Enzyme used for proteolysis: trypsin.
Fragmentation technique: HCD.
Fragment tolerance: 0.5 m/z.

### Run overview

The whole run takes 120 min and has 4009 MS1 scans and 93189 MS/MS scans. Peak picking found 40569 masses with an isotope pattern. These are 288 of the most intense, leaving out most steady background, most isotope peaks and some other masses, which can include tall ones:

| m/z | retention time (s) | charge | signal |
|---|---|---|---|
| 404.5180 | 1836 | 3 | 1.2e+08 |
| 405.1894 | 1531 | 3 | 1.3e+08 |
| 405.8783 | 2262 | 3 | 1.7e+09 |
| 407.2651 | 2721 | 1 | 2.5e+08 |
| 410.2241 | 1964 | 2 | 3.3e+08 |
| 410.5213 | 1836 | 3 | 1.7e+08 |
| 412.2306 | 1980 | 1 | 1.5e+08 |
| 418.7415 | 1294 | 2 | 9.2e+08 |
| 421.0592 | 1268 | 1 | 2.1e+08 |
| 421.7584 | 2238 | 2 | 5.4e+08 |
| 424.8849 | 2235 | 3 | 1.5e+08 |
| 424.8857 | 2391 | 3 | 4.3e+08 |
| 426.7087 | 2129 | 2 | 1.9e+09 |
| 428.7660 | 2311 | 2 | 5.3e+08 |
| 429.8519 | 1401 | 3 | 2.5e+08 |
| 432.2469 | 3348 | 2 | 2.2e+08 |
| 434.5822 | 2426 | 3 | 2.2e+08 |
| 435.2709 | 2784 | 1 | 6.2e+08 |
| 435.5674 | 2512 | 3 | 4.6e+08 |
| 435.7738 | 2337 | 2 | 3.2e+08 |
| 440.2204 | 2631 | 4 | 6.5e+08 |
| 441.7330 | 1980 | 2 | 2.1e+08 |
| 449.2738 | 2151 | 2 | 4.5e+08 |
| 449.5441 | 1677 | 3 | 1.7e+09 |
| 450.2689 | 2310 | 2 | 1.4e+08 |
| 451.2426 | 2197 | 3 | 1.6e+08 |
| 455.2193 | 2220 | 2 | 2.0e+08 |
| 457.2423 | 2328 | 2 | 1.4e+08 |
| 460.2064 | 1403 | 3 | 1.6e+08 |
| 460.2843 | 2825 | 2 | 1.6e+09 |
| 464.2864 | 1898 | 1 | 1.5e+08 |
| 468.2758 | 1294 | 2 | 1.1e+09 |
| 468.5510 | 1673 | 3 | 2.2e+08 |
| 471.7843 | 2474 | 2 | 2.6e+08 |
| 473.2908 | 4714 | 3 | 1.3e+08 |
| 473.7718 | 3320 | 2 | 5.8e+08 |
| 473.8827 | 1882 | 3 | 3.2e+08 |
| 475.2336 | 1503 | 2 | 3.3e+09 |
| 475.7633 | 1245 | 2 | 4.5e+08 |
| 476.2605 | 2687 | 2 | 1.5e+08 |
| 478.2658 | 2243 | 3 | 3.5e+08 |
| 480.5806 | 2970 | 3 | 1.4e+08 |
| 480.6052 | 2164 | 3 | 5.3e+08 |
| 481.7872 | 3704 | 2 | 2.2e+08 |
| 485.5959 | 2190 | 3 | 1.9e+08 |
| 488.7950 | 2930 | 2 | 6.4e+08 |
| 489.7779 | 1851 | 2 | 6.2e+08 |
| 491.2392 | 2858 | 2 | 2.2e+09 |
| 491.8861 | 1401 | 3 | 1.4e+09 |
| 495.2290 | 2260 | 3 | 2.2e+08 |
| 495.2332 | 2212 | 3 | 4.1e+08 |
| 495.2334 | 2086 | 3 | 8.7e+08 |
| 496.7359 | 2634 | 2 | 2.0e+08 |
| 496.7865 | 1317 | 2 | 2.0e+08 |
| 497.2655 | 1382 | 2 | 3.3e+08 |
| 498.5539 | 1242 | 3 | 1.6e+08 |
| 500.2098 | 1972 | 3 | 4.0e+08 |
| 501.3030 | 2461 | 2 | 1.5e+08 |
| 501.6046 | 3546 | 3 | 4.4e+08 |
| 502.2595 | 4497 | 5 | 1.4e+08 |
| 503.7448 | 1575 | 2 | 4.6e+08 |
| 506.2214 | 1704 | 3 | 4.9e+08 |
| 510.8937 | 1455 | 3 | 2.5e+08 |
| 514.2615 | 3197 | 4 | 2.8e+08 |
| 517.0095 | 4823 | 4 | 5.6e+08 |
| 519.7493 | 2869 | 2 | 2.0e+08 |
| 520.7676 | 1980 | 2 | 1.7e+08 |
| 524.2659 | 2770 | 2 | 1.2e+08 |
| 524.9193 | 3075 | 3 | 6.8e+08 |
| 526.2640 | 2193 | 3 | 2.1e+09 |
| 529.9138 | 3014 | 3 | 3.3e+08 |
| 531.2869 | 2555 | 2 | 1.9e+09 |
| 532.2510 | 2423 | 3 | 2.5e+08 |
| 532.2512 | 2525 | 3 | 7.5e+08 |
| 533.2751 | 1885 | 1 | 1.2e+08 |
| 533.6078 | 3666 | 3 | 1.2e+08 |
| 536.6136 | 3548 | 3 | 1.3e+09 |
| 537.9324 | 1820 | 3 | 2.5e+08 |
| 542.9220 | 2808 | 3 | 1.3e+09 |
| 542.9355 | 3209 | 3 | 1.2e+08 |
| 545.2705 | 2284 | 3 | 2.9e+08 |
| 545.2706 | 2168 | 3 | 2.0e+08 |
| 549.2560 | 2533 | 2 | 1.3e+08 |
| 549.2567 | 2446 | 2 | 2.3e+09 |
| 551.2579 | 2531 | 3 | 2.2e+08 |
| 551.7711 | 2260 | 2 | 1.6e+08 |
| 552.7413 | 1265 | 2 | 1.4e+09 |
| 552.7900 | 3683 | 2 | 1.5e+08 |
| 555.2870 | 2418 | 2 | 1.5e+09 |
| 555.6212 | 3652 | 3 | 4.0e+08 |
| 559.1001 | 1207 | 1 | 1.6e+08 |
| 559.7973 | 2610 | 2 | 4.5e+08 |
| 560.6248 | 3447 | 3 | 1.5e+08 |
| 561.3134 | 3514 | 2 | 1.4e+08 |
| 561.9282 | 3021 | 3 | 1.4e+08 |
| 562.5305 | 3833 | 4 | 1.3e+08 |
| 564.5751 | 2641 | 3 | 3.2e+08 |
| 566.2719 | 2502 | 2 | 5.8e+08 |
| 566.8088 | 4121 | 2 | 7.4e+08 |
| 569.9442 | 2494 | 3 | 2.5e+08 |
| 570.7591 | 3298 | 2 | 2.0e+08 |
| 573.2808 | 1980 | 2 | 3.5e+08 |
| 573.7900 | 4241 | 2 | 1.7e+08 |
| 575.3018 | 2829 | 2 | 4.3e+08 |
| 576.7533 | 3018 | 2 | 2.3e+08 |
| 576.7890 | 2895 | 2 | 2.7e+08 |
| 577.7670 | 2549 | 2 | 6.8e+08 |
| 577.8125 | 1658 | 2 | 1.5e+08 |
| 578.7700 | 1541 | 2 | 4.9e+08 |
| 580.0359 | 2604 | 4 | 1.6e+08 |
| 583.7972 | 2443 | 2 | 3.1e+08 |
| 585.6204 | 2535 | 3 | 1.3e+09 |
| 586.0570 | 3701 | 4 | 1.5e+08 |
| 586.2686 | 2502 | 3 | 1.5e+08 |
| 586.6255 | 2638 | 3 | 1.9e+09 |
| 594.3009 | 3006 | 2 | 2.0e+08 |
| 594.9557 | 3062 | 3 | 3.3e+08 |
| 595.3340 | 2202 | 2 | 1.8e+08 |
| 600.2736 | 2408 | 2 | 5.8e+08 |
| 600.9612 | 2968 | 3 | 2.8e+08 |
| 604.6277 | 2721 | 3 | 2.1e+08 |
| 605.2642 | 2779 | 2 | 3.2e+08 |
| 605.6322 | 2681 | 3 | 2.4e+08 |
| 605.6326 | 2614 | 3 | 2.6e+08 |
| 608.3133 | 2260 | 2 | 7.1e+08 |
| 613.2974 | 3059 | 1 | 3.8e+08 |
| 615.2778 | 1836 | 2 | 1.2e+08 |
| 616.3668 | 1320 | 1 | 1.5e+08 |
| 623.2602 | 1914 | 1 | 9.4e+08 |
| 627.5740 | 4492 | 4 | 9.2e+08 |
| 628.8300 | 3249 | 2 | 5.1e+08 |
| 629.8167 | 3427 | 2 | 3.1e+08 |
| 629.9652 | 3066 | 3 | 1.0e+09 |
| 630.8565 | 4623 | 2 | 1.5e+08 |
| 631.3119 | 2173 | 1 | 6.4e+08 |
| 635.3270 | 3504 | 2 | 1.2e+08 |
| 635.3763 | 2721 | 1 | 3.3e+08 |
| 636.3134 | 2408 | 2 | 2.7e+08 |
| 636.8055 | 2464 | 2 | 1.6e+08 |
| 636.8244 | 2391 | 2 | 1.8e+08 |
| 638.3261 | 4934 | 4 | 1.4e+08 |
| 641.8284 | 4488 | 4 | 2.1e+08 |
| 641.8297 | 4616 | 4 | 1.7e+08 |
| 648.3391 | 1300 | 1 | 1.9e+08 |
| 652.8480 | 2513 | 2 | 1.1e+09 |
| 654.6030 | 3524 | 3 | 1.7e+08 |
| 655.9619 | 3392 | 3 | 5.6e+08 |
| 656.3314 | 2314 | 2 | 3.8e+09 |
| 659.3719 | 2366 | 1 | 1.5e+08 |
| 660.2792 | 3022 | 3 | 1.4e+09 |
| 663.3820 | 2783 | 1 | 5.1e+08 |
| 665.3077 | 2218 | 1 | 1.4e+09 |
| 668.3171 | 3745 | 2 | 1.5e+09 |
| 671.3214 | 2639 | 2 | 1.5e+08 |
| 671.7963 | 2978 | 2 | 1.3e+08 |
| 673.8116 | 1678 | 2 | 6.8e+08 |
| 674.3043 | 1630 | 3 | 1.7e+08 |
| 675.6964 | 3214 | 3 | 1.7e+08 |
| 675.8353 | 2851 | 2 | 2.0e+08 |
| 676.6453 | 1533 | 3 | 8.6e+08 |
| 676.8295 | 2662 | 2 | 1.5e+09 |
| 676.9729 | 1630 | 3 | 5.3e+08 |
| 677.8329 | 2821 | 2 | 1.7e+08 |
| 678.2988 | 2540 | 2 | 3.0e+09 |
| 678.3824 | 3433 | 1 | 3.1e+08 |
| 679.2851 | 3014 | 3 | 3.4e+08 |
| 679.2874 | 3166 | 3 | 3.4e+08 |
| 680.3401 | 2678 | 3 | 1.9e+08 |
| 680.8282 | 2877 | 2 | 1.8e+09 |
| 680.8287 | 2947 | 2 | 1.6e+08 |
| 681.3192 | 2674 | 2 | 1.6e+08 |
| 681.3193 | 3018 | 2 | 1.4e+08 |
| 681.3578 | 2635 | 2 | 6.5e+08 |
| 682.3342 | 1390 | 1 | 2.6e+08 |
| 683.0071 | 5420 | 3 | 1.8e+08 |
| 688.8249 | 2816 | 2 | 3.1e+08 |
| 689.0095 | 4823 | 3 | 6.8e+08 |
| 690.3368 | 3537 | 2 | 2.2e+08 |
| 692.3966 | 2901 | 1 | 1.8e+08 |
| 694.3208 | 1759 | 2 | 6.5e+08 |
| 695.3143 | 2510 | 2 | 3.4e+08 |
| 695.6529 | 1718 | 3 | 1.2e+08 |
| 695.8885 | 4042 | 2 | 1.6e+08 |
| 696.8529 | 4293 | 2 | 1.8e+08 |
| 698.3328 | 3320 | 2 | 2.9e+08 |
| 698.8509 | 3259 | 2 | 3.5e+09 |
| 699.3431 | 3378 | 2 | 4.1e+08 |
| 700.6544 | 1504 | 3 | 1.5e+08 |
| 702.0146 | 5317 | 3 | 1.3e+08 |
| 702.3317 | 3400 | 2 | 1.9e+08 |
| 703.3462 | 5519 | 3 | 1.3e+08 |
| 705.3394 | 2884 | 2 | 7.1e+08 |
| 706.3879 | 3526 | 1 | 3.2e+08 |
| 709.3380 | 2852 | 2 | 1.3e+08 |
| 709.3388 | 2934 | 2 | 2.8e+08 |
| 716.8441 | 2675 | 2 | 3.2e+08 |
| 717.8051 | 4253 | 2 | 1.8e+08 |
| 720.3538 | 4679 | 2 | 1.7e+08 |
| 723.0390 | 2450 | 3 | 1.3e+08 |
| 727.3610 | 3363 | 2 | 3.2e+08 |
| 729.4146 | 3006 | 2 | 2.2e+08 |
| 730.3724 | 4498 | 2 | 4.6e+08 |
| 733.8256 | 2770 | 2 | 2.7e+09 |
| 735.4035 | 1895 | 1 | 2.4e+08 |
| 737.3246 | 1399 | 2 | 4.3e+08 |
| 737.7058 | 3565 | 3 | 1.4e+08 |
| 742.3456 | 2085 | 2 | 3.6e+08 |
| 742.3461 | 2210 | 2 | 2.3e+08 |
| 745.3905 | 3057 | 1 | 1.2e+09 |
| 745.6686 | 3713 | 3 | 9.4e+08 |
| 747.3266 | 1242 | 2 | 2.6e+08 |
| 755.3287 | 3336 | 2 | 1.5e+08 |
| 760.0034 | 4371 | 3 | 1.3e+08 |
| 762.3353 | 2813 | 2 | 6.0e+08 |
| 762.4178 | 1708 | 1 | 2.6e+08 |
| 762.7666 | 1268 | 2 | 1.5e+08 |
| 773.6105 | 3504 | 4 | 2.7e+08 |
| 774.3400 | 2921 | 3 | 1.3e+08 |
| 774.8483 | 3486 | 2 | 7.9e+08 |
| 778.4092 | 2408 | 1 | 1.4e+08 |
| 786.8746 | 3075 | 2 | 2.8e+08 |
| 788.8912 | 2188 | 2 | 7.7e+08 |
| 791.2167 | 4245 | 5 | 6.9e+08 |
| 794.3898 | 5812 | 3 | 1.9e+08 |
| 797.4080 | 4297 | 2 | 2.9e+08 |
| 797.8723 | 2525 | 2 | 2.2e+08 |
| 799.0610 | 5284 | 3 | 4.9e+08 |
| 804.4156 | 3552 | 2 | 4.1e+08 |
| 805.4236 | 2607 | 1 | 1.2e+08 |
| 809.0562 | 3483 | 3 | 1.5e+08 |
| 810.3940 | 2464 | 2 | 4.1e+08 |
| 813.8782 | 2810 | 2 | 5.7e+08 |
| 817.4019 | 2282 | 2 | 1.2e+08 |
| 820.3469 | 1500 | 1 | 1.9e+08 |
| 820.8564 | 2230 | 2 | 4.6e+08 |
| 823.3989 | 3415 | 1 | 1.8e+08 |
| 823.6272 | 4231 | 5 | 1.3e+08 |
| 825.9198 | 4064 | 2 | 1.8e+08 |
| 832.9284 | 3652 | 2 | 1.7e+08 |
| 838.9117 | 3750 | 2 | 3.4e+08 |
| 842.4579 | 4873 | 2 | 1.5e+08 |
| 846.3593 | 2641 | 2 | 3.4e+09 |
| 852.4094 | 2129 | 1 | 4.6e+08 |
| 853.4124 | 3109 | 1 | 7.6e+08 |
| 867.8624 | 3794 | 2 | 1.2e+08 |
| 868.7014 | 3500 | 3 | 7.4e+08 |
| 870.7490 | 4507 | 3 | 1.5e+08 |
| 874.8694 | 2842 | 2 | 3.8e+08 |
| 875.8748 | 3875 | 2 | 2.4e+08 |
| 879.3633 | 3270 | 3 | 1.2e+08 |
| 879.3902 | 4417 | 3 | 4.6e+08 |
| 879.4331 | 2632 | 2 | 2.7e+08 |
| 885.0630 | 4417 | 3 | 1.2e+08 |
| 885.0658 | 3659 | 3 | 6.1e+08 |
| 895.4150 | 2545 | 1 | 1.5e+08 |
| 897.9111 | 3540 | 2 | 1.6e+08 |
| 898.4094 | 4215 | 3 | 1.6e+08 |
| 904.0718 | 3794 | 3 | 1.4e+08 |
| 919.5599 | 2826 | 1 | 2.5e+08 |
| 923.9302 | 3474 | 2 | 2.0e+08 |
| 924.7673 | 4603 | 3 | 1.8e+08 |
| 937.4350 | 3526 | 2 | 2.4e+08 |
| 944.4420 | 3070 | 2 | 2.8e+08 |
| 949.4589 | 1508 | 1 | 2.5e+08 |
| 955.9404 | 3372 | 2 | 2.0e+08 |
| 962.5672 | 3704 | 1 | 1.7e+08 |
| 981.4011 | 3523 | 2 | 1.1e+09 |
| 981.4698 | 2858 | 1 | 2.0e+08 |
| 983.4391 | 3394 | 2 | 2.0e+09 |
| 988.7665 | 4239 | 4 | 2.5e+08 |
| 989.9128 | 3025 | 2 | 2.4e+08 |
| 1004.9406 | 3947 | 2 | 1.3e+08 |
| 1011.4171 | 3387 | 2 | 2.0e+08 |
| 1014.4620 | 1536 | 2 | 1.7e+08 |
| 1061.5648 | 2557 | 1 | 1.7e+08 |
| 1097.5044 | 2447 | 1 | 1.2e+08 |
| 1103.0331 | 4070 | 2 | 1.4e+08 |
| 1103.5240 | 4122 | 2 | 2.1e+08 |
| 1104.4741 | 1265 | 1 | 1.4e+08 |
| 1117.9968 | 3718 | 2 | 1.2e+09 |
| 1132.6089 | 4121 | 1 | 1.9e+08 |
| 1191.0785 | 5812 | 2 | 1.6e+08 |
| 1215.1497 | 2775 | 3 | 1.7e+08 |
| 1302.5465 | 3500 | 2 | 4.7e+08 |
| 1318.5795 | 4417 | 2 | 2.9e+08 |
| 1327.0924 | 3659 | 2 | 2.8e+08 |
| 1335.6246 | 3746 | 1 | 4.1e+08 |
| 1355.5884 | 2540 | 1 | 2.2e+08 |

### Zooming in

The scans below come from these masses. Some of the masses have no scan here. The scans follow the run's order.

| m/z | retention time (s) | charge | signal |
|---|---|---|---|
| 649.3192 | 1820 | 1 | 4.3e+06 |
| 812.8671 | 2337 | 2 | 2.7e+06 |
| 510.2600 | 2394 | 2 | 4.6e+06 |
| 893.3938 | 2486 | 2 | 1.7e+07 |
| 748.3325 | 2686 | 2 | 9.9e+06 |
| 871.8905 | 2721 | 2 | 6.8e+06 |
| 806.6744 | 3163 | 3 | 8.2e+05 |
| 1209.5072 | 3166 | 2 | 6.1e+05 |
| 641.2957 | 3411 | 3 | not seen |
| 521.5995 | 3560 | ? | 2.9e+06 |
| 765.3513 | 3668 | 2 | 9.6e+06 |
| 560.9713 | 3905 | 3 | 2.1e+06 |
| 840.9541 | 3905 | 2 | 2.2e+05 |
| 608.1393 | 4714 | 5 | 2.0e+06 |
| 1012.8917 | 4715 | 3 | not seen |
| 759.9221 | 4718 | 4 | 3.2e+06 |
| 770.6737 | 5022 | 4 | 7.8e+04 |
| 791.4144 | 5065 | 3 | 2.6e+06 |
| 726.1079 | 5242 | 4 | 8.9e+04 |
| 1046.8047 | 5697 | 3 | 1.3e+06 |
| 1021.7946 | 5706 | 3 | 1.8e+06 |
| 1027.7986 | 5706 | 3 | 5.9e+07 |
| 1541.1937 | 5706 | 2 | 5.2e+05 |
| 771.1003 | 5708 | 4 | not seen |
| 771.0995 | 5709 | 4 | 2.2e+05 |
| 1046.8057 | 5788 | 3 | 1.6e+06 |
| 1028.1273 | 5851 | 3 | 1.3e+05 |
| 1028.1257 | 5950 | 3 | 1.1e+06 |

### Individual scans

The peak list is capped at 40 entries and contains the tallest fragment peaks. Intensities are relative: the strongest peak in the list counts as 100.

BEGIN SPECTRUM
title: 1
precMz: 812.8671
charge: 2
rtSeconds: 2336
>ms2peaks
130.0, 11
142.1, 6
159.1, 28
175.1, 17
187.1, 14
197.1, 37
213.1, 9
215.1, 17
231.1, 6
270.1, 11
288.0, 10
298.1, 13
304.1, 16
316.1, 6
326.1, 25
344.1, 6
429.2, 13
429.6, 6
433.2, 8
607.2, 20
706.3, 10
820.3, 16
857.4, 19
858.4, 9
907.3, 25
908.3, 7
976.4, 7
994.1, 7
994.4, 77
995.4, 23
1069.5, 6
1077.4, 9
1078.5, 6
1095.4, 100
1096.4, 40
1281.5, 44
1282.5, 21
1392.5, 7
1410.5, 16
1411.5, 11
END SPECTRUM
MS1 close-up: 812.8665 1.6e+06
Explained peaks: imm(W) (159.1) | y1 (175.1) | a2 (187.1) | b2-H2O (197.1) | b2 (215.1) | y2 (304.1) | a3 (316.1) | b3-H2O (326.1) | b3 (344.1) | y3 (433.2) | y11^2+ (706.3) | y8-H2O (976.4) | y8 (994.4) | y8 13C (995.4) | y9-H2O (1077.4) | y9 (1095.4) | y9 13C (1096.4) | y10 (1281.5) | y10 13C (1282.5) | y11-H2O (1392.5) | y11 (1410.5) | y11 13C (1411.5)
Plausible peptides:
1. LTEWTNSNVM[Oxidation]EER [98%]

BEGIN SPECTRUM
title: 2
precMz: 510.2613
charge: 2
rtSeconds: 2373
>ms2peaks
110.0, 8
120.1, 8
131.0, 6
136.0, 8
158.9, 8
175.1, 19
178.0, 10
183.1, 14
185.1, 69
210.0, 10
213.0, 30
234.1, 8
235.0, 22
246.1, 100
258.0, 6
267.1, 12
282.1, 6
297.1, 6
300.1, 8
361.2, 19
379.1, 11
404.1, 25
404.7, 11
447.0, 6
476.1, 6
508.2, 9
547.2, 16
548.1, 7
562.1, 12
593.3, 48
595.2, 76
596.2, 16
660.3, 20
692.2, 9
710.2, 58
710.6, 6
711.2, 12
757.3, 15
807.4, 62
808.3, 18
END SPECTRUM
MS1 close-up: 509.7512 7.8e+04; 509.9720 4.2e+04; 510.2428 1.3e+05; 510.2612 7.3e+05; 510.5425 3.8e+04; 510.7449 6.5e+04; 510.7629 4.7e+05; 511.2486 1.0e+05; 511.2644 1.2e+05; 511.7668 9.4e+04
Explained peaks: imm(F) (120.1) | y1 (175.1) | a2 (185.1) | b2 (213.0) | y2 (246.1) | a3 (282.1) | y3 (361.2) | y7^2+ (404.1) | y4 (508.2) | y5 (595.2) | y5 13C (596.2) | y6-H2O (692.2) | y6 (710.2) | y7 (807.4) | y7 13C (808.3)
Plausible peptides:
1. VLPDSFDAR [99%]

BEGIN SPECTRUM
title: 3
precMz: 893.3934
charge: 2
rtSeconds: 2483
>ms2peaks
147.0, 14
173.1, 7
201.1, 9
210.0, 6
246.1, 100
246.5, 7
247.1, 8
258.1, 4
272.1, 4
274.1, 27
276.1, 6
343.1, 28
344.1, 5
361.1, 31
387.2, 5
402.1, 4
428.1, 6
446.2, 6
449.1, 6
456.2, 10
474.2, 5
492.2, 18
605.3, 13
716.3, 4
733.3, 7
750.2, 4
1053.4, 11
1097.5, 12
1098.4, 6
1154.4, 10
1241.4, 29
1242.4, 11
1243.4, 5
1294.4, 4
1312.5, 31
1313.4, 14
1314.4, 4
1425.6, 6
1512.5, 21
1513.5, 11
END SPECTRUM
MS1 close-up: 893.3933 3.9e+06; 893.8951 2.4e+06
Explained peaks: y1 or a1 (147.0) | a2 (246.1) | y2-H2O (258.1) | b2 (274.1) | y2 (276.1) | b3-H2O (343.1) | b3 (361.1) | y3-H2O (387.2) | a4 (446.2) | b4-H2O (456.2) | y4 (492.2) | y5 (605.3) | y8 or b9 (1053.4) | y9 (1154.4) | y10 (1241.4) | y10 13C (1242.4) | y11 (1312.5) | y11 13C (1313.4) | y12 (1425.6) | y13 (1512.5) | y13 13C (1513.5)
Plausible peptides:
1. [Carbamyl]-MVSIASTC[Carbamidomethyl]C[Carbamidomethyl]QLSEEK [80%]
2. something unlisted [20%]

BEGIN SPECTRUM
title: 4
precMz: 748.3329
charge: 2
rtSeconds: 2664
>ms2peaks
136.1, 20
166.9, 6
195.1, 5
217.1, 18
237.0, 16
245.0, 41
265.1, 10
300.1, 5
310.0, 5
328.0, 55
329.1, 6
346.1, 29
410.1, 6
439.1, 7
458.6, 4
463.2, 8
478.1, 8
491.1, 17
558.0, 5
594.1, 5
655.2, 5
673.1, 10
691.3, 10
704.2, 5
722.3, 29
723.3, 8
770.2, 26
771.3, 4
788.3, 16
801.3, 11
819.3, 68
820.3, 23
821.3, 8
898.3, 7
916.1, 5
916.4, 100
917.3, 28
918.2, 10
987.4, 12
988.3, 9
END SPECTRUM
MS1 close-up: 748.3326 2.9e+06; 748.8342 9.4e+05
Explained peaks: imm(Y) (136.1) | a2 (217.1) | b2 (245.0) | b3-H2O (328.0) | b3 (346.1) | y7^2+ (410.1) | y8^2+ (458.6) | y4 (478.1) | b4-H2O (491.1) | y12^2+ (691.3) | y6-H2O (704.2) | y6 (722.3) | y6 13C (723.3) | y7-H2O (801.3) | y7 (819.3) | y7 13C (820.3) | y8-H2O (898.3) | y8 (916.4) | y8 13C (917.3) | y9 (987.4) | y9 13C (988.3)
Plausible peptides:
1. DETYAPPPFSEDK [99%]

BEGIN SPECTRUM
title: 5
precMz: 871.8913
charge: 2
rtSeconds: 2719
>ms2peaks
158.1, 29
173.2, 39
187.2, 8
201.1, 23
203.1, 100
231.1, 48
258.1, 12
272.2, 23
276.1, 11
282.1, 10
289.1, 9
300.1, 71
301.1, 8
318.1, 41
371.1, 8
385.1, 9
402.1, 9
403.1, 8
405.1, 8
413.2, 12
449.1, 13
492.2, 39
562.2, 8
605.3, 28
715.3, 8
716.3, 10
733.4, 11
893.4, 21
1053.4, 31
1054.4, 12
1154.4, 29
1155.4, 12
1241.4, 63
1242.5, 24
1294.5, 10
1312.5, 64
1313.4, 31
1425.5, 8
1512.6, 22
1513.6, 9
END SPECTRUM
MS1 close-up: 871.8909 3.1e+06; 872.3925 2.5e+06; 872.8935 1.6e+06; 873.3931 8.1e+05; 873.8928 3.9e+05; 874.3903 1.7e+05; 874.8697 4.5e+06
Explained peaks: a2 (203.1) | b2 (231.1) | y2-H2O (258.1) | y2 (276.1) | b3-H2O (300.1) | b3 (318.1) | y3 (405.1) | b4-H2O (413.2) | y4 (492.2) | y5 (605.3) | y6-H2O (715.3) | y6-NH3 (716.3) | y6 (733.4) | y7 (893.4) | y8 (1053.4) | y8 13C (1054.4) | y9 (1154.4) | y9 13C (1155.4) | y10 (1241.4) | y10 13C (1242.5) | y11-H2O (1294.5) | y11 (1312.5) | y11 13C (1313.4) | y12 (1425.5) | y13 (1512.6) | y13 13C (1513.6)
Plausible peptides:
1. MVSIASTC[Carbamidomethyl]C[Carbamidomethyl]QLSEEK [99%]

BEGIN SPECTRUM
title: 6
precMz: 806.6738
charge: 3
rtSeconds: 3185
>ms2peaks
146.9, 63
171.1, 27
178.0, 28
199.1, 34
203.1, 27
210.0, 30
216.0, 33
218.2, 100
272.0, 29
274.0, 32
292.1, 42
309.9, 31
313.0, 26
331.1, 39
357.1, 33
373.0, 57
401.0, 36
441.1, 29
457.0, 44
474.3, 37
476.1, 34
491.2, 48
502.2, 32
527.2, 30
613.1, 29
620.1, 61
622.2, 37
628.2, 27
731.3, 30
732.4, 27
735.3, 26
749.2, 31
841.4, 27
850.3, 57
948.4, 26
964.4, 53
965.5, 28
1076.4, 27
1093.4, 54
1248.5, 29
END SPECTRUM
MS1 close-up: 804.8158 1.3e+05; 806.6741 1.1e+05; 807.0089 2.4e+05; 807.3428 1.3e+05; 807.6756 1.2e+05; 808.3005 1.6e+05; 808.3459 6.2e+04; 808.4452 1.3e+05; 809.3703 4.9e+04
Explained peaks: y1 (146.9) | y2 (218.2) | b3-H2O (274.0) | b3 (292.1) | y3 (331.1) | b5-H2O (476.1) | y4 (491.2) | y5 (620.1) | b7 (622.2) | b12^2+ (628.2) | b8 (735.3) | y6 (749.2) | y7 (850.3) | y8 (964.4) | y8 13C (965.5) | y9-NH3 (1076.4) | y9 (1093.4) | y11-NH3 (1248.5)
Plausible peptides:
1. SGFSDGAIEC[Carbamidomethyl]ETAENTEEC[Carbamidomethyl]IAK [99%]

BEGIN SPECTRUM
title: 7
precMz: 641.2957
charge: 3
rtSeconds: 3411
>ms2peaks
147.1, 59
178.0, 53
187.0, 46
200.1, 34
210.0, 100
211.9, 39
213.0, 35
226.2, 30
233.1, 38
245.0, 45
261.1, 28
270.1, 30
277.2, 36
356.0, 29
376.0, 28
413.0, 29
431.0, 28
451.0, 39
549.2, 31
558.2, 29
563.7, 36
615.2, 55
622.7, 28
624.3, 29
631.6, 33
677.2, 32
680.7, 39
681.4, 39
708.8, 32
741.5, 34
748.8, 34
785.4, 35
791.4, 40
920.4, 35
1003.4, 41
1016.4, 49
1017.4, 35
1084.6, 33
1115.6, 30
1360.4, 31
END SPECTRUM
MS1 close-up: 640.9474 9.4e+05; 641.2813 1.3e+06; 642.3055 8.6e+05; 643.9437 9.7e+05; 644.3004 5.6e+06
Explained peaks: nothing assigned
Plausible peptides: no confident match

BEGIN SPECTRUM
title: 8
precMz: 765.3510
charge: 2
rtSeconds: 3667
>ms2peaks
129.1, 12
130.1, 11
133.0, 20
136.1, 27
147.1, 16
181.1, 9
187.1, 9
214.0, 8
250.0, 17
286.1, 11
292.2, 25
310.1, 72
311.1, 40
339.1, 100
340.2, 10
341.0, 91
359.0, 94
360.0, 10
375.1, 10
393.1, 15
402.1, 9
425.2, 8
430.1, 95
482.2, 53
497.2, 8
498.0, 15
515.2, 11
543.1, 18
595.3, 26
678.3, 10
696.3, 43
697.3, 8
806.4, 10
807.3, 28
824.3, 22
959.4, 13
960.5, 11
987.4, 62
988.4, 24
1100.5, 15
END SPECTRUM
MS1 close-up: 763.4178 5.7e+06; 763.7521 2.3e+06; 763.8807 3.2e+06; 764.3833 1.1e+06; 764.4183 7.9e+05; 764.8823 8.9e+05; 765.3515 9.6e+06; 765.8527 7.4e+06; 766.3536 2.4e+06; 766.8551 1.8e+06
Explained peaks: y1-H2O (129.1) | imm(Y) (136.1) | y1 (147.1) | b2-H2O (181.1) | y2-H2O (292.2) | y2 (310.1) | b3-H2O (341.0) | b3 (359.0) | b3 13C (360.0) | a4 (402.1) | y3 (425.2) | b4 (430.1) | y4 (482.2) | a5 (515.2) | b5 (543.1) | y5 (595.3) | y6-H2O (678.3) | y6 (696.3) | y6 13C (697.3) | y7-H2O (806.4) | y7-NH3 (807.3) | y7 (824.3) | y8 (987.4) | y8 13C (988.4) | y9 (1100.5)
Plausible peptides:
1. [Gln->pyro-Glu]-QSC[Carbamidomethyl]ALYQTLGDYK [99%]

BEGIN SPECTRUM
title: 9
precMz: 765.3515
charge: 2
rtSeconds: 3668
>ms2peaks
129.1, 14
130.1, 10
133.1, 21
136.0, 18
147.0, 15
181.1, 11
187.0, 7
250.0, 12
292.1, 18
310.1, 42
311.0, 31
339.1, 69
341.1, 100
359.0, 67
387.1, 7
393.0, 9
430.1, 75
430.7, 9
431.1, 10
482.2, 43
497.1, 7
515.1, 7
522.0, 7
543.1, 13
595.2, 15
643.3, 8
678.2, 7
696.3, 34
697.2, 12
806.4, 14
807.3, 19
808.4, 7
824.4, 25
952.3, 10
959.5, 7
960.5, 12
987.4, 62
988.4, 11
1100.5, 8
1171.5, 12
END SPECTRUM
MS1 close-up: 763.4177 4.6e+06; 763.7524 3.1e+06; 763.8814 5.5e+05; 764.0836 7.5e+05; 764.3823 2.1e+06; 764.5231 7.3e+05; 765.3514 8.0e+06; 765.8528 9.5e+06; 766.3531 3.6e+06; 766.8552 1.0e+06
The same precursor as scan 8 and at about the same time. The peaks in common include that scan's y1, y2, y4, y5, y6, y7, y8 and y9.
Explained peaks: y1-H2O (129.1) | imm(Y) (136.0) | y1 (147.0) | b2-H2O (181.1) | y2-H2O (292.1) | y2 (310.1) | b3-H2O (341.1) | b3 (359.0) | b4 (430.1) | y4 (482.2) | a5 (515.1) | b5 (543.1) | y5 (595.2) | y6 (696.3) | y6 13C (697.2) | y7-H2O (806.4) | y7-NH3 (807.3) | y7-NH3 13C (808.4) | y7 (824.4) | y8 (987.4) | y8 13C (988.4) | y9 (1100.5) | y10 (1171.5)
Plausible peptides:
1. [Gln->pyro-Glu]-QSC[Carbamidomethyl]ALYQTLGDYK [99%]

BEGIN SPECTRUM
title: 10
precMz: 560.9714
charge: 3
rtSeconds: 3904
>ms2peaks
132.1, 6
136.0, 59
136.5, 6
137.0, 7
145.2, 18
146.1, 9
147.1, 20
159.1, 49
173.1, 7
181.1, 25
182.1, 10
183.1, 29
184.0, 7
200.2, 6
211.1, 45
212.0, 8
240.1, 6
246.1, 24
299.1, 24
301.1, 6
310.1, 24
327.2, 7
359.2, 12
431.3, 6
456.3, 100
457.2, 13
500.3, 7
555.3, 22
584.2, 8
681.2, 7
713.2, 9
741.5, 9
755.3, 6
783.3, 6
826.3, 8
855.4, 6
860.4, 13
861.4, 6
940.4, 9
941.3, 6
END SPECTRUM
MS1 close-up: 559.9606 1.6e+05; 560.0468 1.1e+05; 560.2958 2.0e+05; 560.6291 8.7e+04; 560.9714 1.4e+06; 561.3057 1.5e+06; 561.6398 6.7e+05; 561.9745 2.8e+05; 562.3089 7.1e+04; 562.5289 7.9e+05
Explained peaks: imm(Y) (136.0) | y1 (147.1) | imm(W) (159.1) | y2 (246.1) | a2 (299.1) | b2 (327.2) | y3 (359.2) | y4 (456.3) | y4 13C (457.2) | y5 (555.3) | b4 (584.2) | b5 (713.2) | y6 (741.5) | b6 (826.3) | y7 (855.4) | b7 (940.4) | b7 13C (941.3)
Plausible peptides:
1. YYKEELNWVPLVK [99%]

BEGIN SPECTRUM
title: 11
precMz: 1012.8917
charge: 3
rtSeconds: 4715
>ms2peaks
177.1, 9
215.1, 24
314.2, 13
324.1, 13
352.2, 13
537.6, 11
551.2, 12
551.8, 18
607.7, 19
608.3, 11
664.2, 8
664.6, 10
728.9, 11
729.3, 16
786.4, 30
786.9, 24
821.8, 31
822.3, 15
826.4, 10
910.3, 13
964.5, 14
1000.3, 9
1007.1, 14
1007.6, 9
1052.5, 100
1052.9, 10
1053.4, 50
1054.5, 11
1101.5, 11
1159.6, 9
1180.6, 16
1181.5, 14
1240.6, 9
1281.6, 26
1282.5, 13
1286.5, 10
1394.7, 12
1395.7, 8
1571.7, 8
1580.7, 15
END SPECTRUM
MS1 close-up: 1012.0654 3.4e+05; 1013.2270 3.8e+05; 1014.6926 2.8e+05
Explained peaks: b2 (215.1) | b3 (314.2) | b10^2+ (551.8) | b11^2+ (607.7) | b12^2+ (664.6) | b13^2+ (728.9) | b14^2+ (786.4) | b15^2+ (821.8) | y7 (826.4) | b9 (964.5) | precursor-H2O^3+ (1007.1) | y9 (1052.5) | b10 (1101.5) | y10 (1180.6) | y10 13C (1181.5) | b22^2+ (1240.6) | y11 (1281.6) | y11 13C (1282.5) | y12 (1394.7) | y12 13C (1395.7) | b14 (1571.7) | y14 (1580.7)
Plausible peptides:
1. DVVVGQRPLHLLEDAITKPELRPC[Carbamidomethyl]PAL [99%]

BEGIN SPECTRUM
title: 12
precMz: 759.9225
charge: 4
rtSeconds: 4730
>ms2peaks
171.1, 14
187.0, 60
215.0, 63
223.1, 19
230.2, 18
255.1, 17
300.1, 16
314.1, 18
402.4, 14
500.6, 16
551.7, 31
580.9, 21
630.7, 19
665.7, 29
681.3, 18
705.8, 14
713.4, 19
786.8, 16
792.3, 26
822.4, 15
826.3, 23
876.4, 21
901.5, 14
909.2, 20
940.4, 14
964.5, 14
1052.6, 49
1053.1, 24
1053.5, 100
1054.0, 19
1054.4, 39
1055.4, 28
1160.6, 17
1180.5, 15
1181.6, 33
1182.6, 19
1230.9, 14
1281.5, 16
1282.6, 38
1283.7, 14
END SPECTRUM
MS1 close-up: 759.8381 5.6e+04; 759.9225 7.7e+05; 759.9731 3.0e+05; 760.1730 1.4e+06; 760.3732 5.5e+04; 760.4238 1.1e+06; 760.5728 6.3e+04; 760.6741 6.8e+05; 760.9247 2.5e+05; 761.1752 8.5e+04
The same neutral mass as scan 11, at another charge and at about the same time. The peaks in common include that scan's b2, b3, b9, b10^2+, b14^2+, y7, y9 and y10.
Explained peaks: a2 (187.0) | b2 (215.0) | y3 (300.1) | b3 (314.1) | b10^2+ (551.7) | y6 (713.4) | b14^2+ (786.8) | b15^2+ (822.4) | y7 (826.3) | b9 (964.5) | y9 (1052.6) | y10 (1180.5)
Plausible peptides:
1. DVVVGQRPLHLLEDAITKPELRPC[Carbamidomethyl]PAL [90%]

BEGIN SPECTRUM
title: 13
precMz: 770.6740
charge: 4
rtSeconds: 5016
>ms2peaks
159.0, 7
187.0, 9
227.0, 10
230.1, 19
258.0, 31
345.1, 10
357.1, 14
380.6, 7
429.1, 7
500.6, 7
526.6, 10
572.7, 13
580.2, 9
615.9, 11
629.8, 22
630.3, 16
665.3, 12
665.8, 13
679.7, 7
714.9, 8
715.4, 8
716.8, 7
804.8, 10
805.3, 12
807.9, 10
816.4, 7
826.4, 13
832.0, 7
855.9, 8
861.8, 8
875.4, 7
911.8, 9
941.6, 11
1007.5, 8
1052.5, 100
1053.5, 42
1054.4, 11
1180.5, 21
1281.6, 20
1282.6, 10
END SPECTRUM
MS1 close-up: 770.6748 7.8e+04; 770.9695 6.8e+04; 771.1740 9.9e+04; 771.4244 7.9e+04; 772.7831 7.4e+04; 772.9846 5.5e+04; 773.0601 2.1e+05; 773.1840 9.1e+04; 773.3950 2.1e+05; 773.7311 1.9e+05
Against scan 12, this peptide measures about 43.01 Da heavier. Shared peaks include that scan's y7, y9 and y10. Shifted by that mass, divided by the ion's charge: scan 12's b2 to 258.0, b3 to 357.1, b9 to 1007.5, b10^2+ to 572.7, b14^2+ to 807.9.
Explained peaks: b1 (159.0) | a2 (230.1) | b2 (258.0) | b3 (357.1) | b13^3+ (500.6) | b10^2+ (572.7) | b11^2+ (629.8) | b14^2+ (807.9) | y7 (826.4) | y15^2+ (855.9) | y23^3+ (875.4) | y16^2+ (911.8) | b17-H2O^2+ or y25^3+ (941.6) | b9 (1007.5) | y9 (1052.5) | y9 13C (1053.5) | y10 (1180.5) | y11 (1281.6) | y11 13C (1282.6)
Plausible peptides:
1. [Carbamyl]-DVVVGQRPLHLLEDAITKPELRPC[Carbamidomethyl]PAL [85%]
2. something unlisted [15%]

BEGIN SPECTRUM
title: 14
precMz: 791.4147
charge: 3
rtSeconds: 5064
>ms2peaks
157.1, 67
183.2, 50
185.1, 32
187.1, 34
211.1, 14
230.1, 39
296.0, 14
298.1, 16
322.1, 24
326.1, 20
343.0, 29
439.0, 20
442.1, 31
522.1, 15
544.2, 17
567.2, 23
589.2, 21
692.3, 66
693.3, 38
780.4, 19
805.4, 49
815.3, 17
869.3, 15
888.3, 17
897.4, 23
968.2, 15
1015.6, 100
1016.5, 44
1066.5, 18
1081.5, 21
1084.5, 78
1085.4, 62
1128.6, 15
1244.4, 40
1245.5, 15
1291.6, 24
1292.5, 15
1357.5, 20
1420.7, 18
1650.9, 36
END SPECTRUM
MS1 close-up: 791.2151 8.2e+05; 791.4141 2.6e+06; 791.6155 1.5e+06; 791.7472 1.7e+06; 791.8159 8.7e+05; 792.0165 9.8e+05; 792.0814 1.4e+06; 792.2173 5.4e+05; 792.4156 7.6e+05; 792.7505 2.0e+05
Explained peaks: a2 or y1-H2O (157.1) | b2 (185.1) | y2 (322.1) | y4 (522.1) | y6 (692.3) | y6 13C (693.3) | y7 (805.4) | b8 (815.3) | b16^2+ (869.3) | y9 (1015.6) | y9 13C (1016.5) | b10 (1081.5) | y10 (1128.6) | b11 (1244.4) | b11 13C (1245.5) | y11 (1291.6) | y11 13C (1292.5) | b12 (1357.5) | y12 (1420.7)
Plausible peptides:
1. IANDSSINHEYLPILGLAEFR [99%]

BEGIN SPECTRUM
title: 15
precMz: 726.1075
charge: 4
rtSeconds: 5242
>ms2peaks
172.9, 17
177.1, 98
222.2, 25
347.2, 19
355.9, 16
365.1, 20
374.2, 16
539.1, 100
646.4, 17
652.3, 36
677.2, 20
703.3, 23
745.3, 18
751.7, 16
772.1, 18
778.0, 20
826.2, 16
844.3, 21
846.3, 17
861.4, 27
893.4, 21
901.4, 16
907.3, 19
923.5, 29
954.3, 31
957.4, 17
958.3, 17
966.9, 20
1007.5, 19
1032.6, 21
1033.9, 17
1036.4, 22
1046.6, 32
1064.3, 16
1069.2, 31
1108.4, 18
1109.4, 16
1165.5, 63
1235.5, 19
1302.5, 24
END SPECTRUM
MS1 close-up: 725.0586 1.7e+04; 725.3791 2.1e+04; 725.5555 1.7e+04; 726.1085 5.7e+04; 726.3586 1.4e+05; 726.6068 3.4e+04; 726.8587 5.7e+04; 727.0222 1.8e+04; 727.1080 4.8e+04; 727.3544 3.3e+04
Explained peaks: a1 (177.1) | b2 (365.1) | y4 (539.1) | y5 (652.3) | y14^2+ (772.1) | y8 (893.4) | b15^2+ (954.3) | b17^2+ (1033.9) | a8 (1036.4) | b8 (1064.3) | b18^2+ (1069.2) | y10 (1108.4) | y11 (1165.5) | y12 (1302.5)
Plausible peptides:
1. [Carbamidomethyl]-FC[Carbamidomethyl]ADRPFLFFIQHGNTGAILFC[Carbamidomethyl]GR [60%]
2. something unlisted [40%]

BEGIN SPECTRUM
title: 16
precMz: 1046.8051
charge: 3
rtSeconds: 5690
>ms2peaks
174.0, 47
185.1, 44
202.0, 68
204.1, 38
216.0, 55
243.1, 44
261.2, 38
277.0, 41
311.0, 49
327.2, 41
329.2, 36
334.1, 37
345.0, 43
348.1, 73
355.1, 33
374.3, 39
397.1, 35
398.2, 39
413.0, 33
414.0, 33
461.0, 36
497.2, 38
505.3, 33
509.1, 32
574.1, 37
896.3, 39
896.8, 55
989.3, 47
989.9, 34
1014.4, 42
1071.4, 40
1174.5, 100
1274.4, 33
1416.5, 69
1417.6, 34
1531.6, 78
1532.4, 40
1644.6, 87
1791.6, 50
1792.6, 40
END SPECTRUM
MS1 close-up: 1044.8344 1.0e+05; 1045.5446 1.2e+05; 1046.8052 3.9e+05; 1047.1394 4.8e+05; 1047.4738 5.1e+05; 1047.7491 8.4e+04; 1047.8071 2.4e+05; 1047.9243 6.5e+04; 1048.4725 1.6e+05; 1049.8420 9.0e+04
Explained peaks: a2 (174.0) | b2 (202.0) | y2-H2O (243.1) | y2 (261.2) | y3 (348.1) | b5-H2O (413.0) | b5-NH3 (414.0) | y14^2+ (896.8) | y16^2+ (989.3) | y8 (1014.4) | y9 (1174.5) | y21^2+ (1274.4) | y11 (1416.5) | y11 13C (1417.6) | y12 (1531.6) | y12 13C (1532.4) | y13 (1644.6) | y14 (1791.6) | y14 13C (1792.6)
Plausible peptides:
1. NSGDGC[Carbamidomethyl]LESQLSVFLDEIC[Carbamidomethyl]H[Carbamidomethyl]ETELSNK [40%]
2. NSGDGC[Carbamidomethyl]LESQLSVFLDEIC[Carbamidomethyl]HETE[Carbamidomethyl]LSNK [15%]
3. NSGDGC[Carbamidomethyl]LESQLSVFLDEIC[Carbamidomethyl]HE[Carbamidomethyl]TELSNK [15%]
4. something unlisted [30%]
The site of the modification is ambiguous.

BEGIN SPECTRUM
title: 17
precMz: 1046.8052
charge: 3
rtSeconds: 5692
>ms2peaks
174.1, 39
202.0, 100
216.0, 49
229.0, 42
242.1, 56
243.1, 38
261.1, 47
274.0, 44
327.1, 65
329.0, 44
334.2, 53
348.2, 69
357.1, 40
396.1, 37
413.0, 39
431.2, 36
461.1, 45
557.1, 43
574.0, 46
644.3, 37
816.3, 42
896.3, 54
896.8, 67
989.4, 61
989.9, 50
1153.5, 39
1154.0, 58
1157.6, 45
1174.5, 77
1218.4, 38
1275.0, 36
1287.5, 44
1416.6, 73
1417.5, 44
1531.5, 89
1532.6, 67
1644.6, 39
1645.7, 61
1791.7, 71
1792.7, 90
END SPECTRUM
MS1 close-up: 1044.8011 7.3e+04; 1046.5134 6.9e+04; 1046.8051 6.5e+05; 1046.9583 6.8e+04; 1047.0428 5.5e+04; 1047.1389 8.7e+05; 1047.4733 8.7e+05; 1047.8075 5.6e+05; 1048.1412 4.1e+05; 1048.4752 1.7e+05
Explained peaks: a2 (174.1) | b2 (202.0) | b3-NH3 (242.1) | y2 (261.1) | y3 (348.2) | b4-NH3 (357.1) | b5 (431.2) | y4 (461.1) | y10^2+ (644.3) | b8-NH3 (816.3) | y14^2+ (896.8) | y16^2+ (989.4) | y19^2+ (1154.0) | y9 (1174.5) | y20^2+ (1218.4) | b22^2+ or y21^2+ (1275.0) | y10 (1287.5) | y11 (1416.6) | y11 13C (1417.5) | y12 (1531.5) | y12 13C (1532.6) | y13 (1644.6) | y14 (1791.7) | y14 13C (1792.7)
Plausible peptides:
1. NSGDGC[Carbamidomethyl]LESQLSVFLDEIC[Carbamidomethyl]H[Carbamidomethyl]ETELSNK [40%]
2. NSGDGC[Carbamidomethyl]LESQLSVFLDEIC[Carbamidomethyl]HETE[Carbamidomethyl]LSNK [15%]
3. NSGDGC[Carbamidomethyl]LESQLSVFLDEIC[Carbamidomethyl]HE[Carbamidomethyl]TELSNK [15%]
4. something unlisted [30%]
The site of the modification is ambiguous.

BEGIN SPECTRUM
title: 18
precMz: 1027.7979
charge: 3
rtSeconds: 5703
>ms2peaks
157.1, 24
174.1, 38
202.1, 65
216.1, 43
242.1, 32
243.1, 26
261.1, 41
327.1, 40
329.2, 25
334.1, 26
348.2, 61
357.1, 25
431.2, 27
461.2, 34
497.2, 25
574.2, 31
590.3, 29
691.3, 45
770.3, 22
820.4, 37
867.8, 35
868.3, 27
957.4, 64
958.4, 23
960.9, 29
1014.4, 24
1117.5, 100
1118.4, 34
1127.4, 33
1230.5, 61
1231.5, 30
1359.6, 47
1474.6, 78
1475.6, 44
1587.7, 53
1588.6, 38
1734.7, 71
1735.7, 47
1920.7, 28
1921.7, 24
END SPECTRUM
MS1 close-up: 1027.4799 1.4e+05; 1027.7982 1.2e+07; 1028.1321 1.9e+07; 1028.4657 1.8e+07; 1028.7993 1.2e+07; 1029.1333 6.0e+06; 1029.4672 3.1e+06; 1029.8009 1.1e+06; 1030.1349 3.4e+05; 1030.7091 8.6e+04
Explained peaks: a2 (174.1) | b2 (202.1) | b5^2+ (216.1) | y2 (261.1) | y3 (348.2) | b4-NH3 (357.1) | b5 (431.2) | y4 (461.2) | y5 (590.3) | y6 (691.3) | y7 (820.4) | y14^2+ (867.8) | y8 (957.4) | y8 13C (958.4) | y16^2+ or y25^3+ (960.9) | y9 (1117.5) | y9 13C (1118.4) | y10 (1230.5) | y10 13C (1231.5) | y11 (1359.6) | y12 (1474.6) | y12 13C (1475.6) | y13 (1587.7) | y13 13C (1588.6) | y14 (1734.7) | y14 13C (1735.7) | y16 (1920.7) | y16 13C (1921.7)
Plausible peptides:
1. NSGDGC[Carbamidomethyl]LESQLSVFLDEIC[Carbamidomethyl]HETELSNK [99%]

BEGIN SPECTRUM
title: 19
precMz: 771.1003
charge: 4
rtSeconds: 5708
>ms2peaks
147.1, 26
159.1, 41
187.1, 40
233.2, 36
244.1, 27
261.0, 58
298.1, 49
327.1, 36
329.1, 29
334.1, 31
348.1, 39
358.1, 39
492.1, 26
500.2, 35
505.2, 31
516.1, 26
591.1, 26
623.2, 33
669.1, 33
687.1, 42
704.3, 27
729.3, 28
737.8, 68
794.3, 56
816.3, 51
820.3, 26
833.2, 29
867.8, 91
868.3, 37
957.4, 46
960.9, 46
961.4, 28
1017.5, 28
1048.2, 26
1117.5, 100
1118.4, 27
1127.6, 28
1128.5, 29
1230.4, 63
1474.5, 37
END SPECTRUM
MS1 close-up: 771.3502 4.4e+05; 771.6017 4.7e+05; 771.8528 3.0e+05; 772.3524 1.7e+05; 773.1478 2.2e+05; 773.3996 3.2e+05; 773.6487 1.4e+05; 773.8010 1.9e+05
The same neutral mass as scan 18, in a different charge state and at about the same time. The peaks in common include scan 18's y2, y3, y7, y8, y9, y10, y12 and y14^2+.
Explained peaks: y1 (147.1) | y2-NH3 (244.1) | y2 (261.0) | y3 (348.1) | b6 (591.1) | b7-NH3 (687.1) | b7 (704.3) | y12^2+ (737.8) | y13^2+ (794.3) | y7 (820.3) | b8 (833.2) | y14^2+ (867.8) | y8 (957.4) | y16^2+ (961.4) | y17^2+ (1017.5) | b10 (1048.2) | y9 (1117.5) | y9 13C (1118.4) | y10 (1230.4) | y12 (1474.5)
Plausible peptides:
1. NSGDGC[Carbamidomethyl]LESQLSVFLDEIC[Carbamidomethyl]HETELSNK [99%]

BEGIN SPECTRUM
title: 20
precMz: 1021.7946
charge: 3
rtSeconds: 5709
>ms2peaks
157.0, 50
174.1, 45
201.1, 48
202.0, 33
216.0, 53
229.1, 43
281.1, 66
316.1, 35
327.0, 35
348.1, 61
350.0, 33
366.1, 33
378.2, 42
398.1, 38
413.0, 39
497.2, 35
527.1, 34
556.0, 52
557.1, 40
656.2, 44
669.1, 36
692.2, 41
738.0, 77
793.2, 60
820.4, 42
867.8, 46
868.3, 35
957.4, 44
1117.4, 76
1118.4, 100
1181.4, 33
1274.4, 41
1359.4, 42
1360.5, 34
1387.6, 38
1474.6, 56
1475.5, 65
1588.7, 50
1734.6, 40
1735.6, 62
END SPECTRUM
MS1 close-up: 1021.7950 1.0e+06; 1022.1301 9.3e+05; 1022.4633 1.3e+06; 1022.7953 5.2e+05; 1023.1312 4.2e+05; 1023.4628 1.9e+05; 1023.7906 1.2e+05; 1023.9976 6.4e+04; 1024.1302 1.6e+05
Explained peaks: a2 (174.1) | y3 (348.1) | b5 (413.0) | b6-NH3 (556.0) | b13-H2O^2+ (656.2) | y7 (820.4) | y14^2+ (867.8) | y8 (957.4) | y9 (1117.4) | y11 (1359.4) | y11 13C (1360.5) | y12 (1474.6) | y26^2+ (1475.5) | y14 (1734.6)
Plausible peptides:
1. NSGD[Dehydrated]GC[Carbamidomethyl]LESQLSVFLDEIC[Carbamidomethyl]HETELSNK [30%]
2. something unlisted [70%]

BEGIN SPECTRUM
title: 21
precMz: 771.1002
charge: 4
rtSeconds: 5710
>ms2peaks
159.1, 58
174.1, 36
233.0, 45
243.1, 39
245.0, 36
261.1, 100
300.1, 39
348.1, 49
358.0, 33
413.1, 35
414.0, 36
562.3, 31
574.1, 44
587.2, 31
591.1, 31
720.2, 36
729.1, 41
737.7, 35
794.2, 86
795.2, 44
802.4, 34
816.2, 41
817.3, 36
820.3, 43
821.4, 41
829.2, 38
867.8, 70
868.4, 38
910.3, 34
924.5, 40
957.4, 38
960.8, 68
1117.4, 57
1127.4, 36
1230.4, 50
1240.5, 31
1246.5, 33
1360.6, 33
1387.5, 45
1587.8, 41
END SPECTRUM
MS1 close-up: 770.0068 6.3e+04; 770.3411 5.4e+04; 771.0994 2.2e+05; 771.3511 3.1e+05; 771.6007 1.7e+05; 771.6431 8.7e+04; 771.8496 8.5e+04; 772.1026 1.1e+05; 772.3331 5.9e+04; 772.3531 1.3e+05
The same neutral mass as scan 18, in a different charge state and at about the same time. Recurring here: scan 18's y2, y3, y7, y8, y9, y10, y13 and y14^2+.
Explained peaks: a2 (174.1) | y2-H2O (243.1) | y2 (261.1) | y3 (348.1) | b5-H2O (413.1) | b6 (591.1) | y13^2+ (794.2) | y7 (820.3) | y14^2+ (867.8) | y8 (957.4) | y16^2+ or y25^3+ (960.8) | y9 (1117.4) | y10 (1230.4) | b22^2+ or y21^2+ (1246.5) | y13 (1587.8)
Plausible peptides:
1. NSGDGC[Carbamidomethyl]LESQLSVFLDEIC[Carbamidomethyl]HETELSNK [90%]

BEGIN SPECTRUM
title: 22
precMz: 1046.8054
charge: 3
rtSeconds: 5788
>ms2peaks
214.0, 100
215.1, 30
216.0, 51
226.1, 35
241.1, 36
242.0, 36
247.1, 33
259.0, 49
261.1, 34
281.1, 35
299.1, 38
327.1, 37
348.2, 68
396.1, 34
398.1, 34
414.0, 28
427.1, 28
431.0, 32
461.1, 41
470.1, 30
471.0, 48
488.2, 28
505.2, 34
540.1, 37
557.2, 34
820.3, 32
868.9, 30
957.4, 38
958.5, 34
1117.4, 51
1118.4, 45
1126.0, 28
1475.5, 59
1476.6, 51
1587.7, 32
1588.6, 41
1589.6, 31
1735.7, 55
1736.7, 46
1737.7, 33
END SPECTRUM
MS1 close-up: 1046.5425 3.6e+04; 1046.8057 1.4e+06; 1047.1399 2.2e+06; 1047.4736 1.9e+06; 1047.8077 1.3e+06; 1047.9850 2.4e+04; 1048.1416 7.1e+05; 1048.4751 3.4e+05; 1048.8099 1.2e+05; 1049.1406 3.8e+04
Explained peaks: b2-NH3 (242.0) | b2 (259.0) | y2 (261.1) | b3-NH3 (299.1) | y3 (348.2) | b4-NH3 (414.0) | b4 (431.0) | y4 (461.1) | b5-H2O (470.1) | b5 (488.2) | y7 (820.3) | y8 (957.4) | y9 (1117.4) | y9 13C (1118.4) | y13 (1587.7)
Plausible peptides:
1. [Carbamidomethyl]-NSGDGC[Carbamidomethyl]LESQLSVFLDEIC[Carbamidomethyl]HETELSNK [35%]
2. something unlisted [65%]

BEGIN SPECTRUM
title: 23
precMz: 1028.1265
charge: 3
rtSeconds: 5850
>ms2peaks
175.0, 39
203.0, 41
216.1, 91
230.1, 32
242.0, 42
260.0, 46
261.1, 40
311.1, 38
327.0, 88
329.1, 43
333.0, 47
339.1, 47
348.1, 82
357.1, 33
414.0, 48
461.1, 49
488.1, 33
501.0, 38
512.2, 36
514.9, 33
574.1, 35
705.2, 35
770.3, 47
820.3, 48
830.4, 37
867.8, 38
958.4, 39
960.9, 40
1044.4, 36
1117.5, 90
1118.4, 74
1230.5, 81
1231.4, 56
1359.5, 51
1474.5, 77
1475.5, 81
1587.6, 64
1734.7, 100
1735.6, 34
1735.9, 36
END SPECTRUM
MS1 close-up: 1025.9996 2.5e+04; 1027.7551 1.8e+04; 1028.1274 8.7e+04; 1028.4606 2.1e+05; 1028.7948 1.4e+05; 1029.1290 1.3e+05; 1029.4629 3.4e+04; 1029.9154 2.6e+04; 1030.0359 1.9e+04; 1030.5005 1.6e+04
Against scan 19, this peptide measures about 0.99 Da heavier. Shared peaks include that scan's y2, y3, y7, y9, y10, y12, y14^2+ and y16^2+.
Explained peaks: a2 (175.0) | b2 (203.0) | b3-H2O (242.0) | b3 (260.0) | y2 (261.1) | y3 (348.1) | y4 (461.1) | b6-H2O (574.1) | b7 (705.2) | y7 (820.3) | y14^2+ (867.8) | y16^2+ (960.9) | y9 (1117.5) | y9 13C (1118.4) | y10 (1230.5) | y10 13C (1231.4) | y11 (1359.5) | y12 (1474.5) | y12 13C (1475.5) | y13 (1587.6) | y14 (1734.7) | y14 13C (1735.6)
Plausible peptides:
1. N[Deamidated]SGDGC[Carbamidomethyl]LESQLSVFLDEIC[Carbamidomethyl]HETELSNK [98%]

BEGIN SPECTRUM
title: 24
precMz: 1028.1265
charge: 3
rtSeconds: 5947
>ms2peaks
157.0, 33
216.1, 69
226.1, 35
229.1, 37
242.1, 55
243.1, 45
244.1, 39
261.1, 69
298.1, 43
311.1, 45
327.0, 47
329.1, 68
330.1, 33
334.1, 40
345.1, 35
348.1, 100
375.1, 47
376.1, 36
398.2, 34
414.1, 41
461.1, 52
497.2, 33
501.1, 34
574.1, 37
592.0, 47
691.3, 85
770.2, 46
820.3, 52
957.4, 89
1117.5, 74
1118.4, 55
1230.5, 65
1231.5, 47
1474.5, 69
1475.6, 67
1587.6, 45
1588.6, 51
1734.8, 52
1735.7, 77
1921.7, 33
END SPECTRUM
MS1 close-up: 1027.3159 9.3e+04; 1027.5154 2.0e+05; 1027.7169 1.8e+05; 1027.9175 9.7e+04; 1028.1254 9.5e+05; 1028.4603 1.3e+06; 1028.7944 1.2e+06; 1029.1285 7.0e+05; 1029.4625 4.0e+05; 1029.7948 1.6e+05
The same precursor as scan 23, but 2 min later. The peaks in common include that scan's y3, y4, y7, y9, y10, y12, y13 and y14.
Explained peaks: y2 (261.1) | y3 (348.1) | b4 (375.1) | b5-H2O (414.1) | y4 (461.1) | b6-H2O (574.1) | b6 (592.0) | y6 (691.3) | y7 (820.3) | y8 (957.4) | y9 (1117.5) | y9 13C (1118.4) | y10 (1230.5) | y10 13C (1231.5) | y12 (1474.5) | y12 13C (1475.6) | y13 (1587.6) | y13 13C (1588.6) | y14 (1734.8)
Plausible peptides:
1. N[Deamidated]SGDGC[Carbamidomethyl]LESQLSVFLDEIC[Carbamidomethyl]HETELSNK [95%]

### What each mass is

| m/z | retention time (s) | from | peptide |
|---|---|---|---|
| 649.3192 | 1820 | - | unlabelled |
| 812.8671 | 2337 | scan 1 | LTEWTNSNVM[Oxidation]EER |
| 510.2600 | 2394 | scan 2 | VLPDSFDAR |
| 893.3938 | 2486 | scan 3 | [Carbamyl]-MVSIASTC[Carbamidomethyl]C[Carbamidomethyl]QLSEEK (uncertain) |
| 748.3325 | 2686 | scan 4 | DETYAPPPFSEDK |
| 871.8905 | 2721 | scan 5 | MVSIASTC[Carbamidomethyl]C[Carbamidomethyl]QLSEEK |
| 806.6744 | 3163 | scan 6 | SGFSDGAIEC[Carbamidomethyl]ETAENTEEC[Carbamidomethyl]IAK |
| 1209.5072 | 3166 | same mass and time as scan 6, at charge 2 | SGFSDGAIEC[Carbamidomethyl]ETAENTEEC[Carbamidomethyl]IAK |
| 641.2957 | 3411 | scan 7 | unlabelled |
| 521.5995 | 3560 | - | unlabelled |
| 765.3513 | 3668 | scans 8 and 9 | [Gln->pyro-Glu]-QSC[Carbamidomethyl]ALYQTLGDYK |
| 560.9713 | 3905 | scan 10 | YYKEELNWVPLVK |
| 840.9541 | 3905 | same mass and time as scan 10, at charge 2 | YYKEELNWVPLVK |
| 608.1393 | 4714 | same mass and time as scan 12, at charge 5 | DVVVGQRPLHLLEDAITKPELRPC[Carbamidomethyl]PAL |
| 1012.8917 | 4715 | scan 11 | DVVVGQRPLHLLEDAITKPELRPC[Carbamidomethyl]PAL |
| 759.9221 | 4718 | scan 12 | DVVVGQRPLHLLEDAITKPELRPC[Carbamidomethyl]PAL |
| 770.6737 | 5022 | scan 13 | [Carbamyl]-DVVVGQRPLHLLEDAITKPELRPC[Carbamidomethyl]PAL |
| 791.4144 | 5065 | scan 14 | IANDSSINHEYLPILGLAEFR |
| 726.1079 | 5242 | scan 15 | [Carbamidomethyl]-FC[Carbamidomethyl]ADRPFLFFIQHGNTGAILFC[Carbamidomethyl]GR (uncertain) |
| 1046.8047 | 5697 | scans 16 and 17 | NSGDGC[Carbamidomethyl]LESQLSVFLDEIC[Carbamidomethyl]H[Carbamidomethyl]ETELSNK (only a guess) |
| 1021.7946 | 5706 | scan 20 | NSGD[Dehydrated]GC[Carbamidomethyl]LESQLSVFLDEIC[Carbamidomethyl]HETELSNK (only a guess) |
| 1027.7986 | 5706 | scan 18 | NSGDGC[Carbamidomethyl]LESQLSVFLDEIC[Carbamidomethyl]HETELSNK |
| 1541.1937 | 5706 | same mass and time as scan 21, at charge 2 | NSGDGC[Carbamidomethyl]LESQLSVFLDEIC[Carbamidomethyl]HETELSNK |
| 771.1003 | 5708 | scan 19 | NSGDGC[Carbamidomethyl]LESQLSVFLDEIC[Carbamidomethyl]HETELSNK |
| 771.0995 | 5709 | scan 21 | NSGDGC[Carbamidomethyl]LESQLSVFLDEIC[Carbamidomethyl]HETELSNK |
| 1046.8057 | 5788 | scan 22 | [Carbamidomethyl]-NSGDGC[Carbamidomethyl]LESQLSVFLDEIC[Carbamidomethyl]HETELSNK (only a guess) |
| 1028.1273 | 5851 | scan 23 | N[Deamidated]SGDGC[Carbamidomethyl]LESQLSVFLDEIC[Carbamidomethyl]HETELSNK |
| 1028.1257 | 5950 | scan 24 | N[Deamidated]SGDGC[Carbamidomethyl]LESQLSVFLDEIC[Carbamidomethyl]HETELSNK |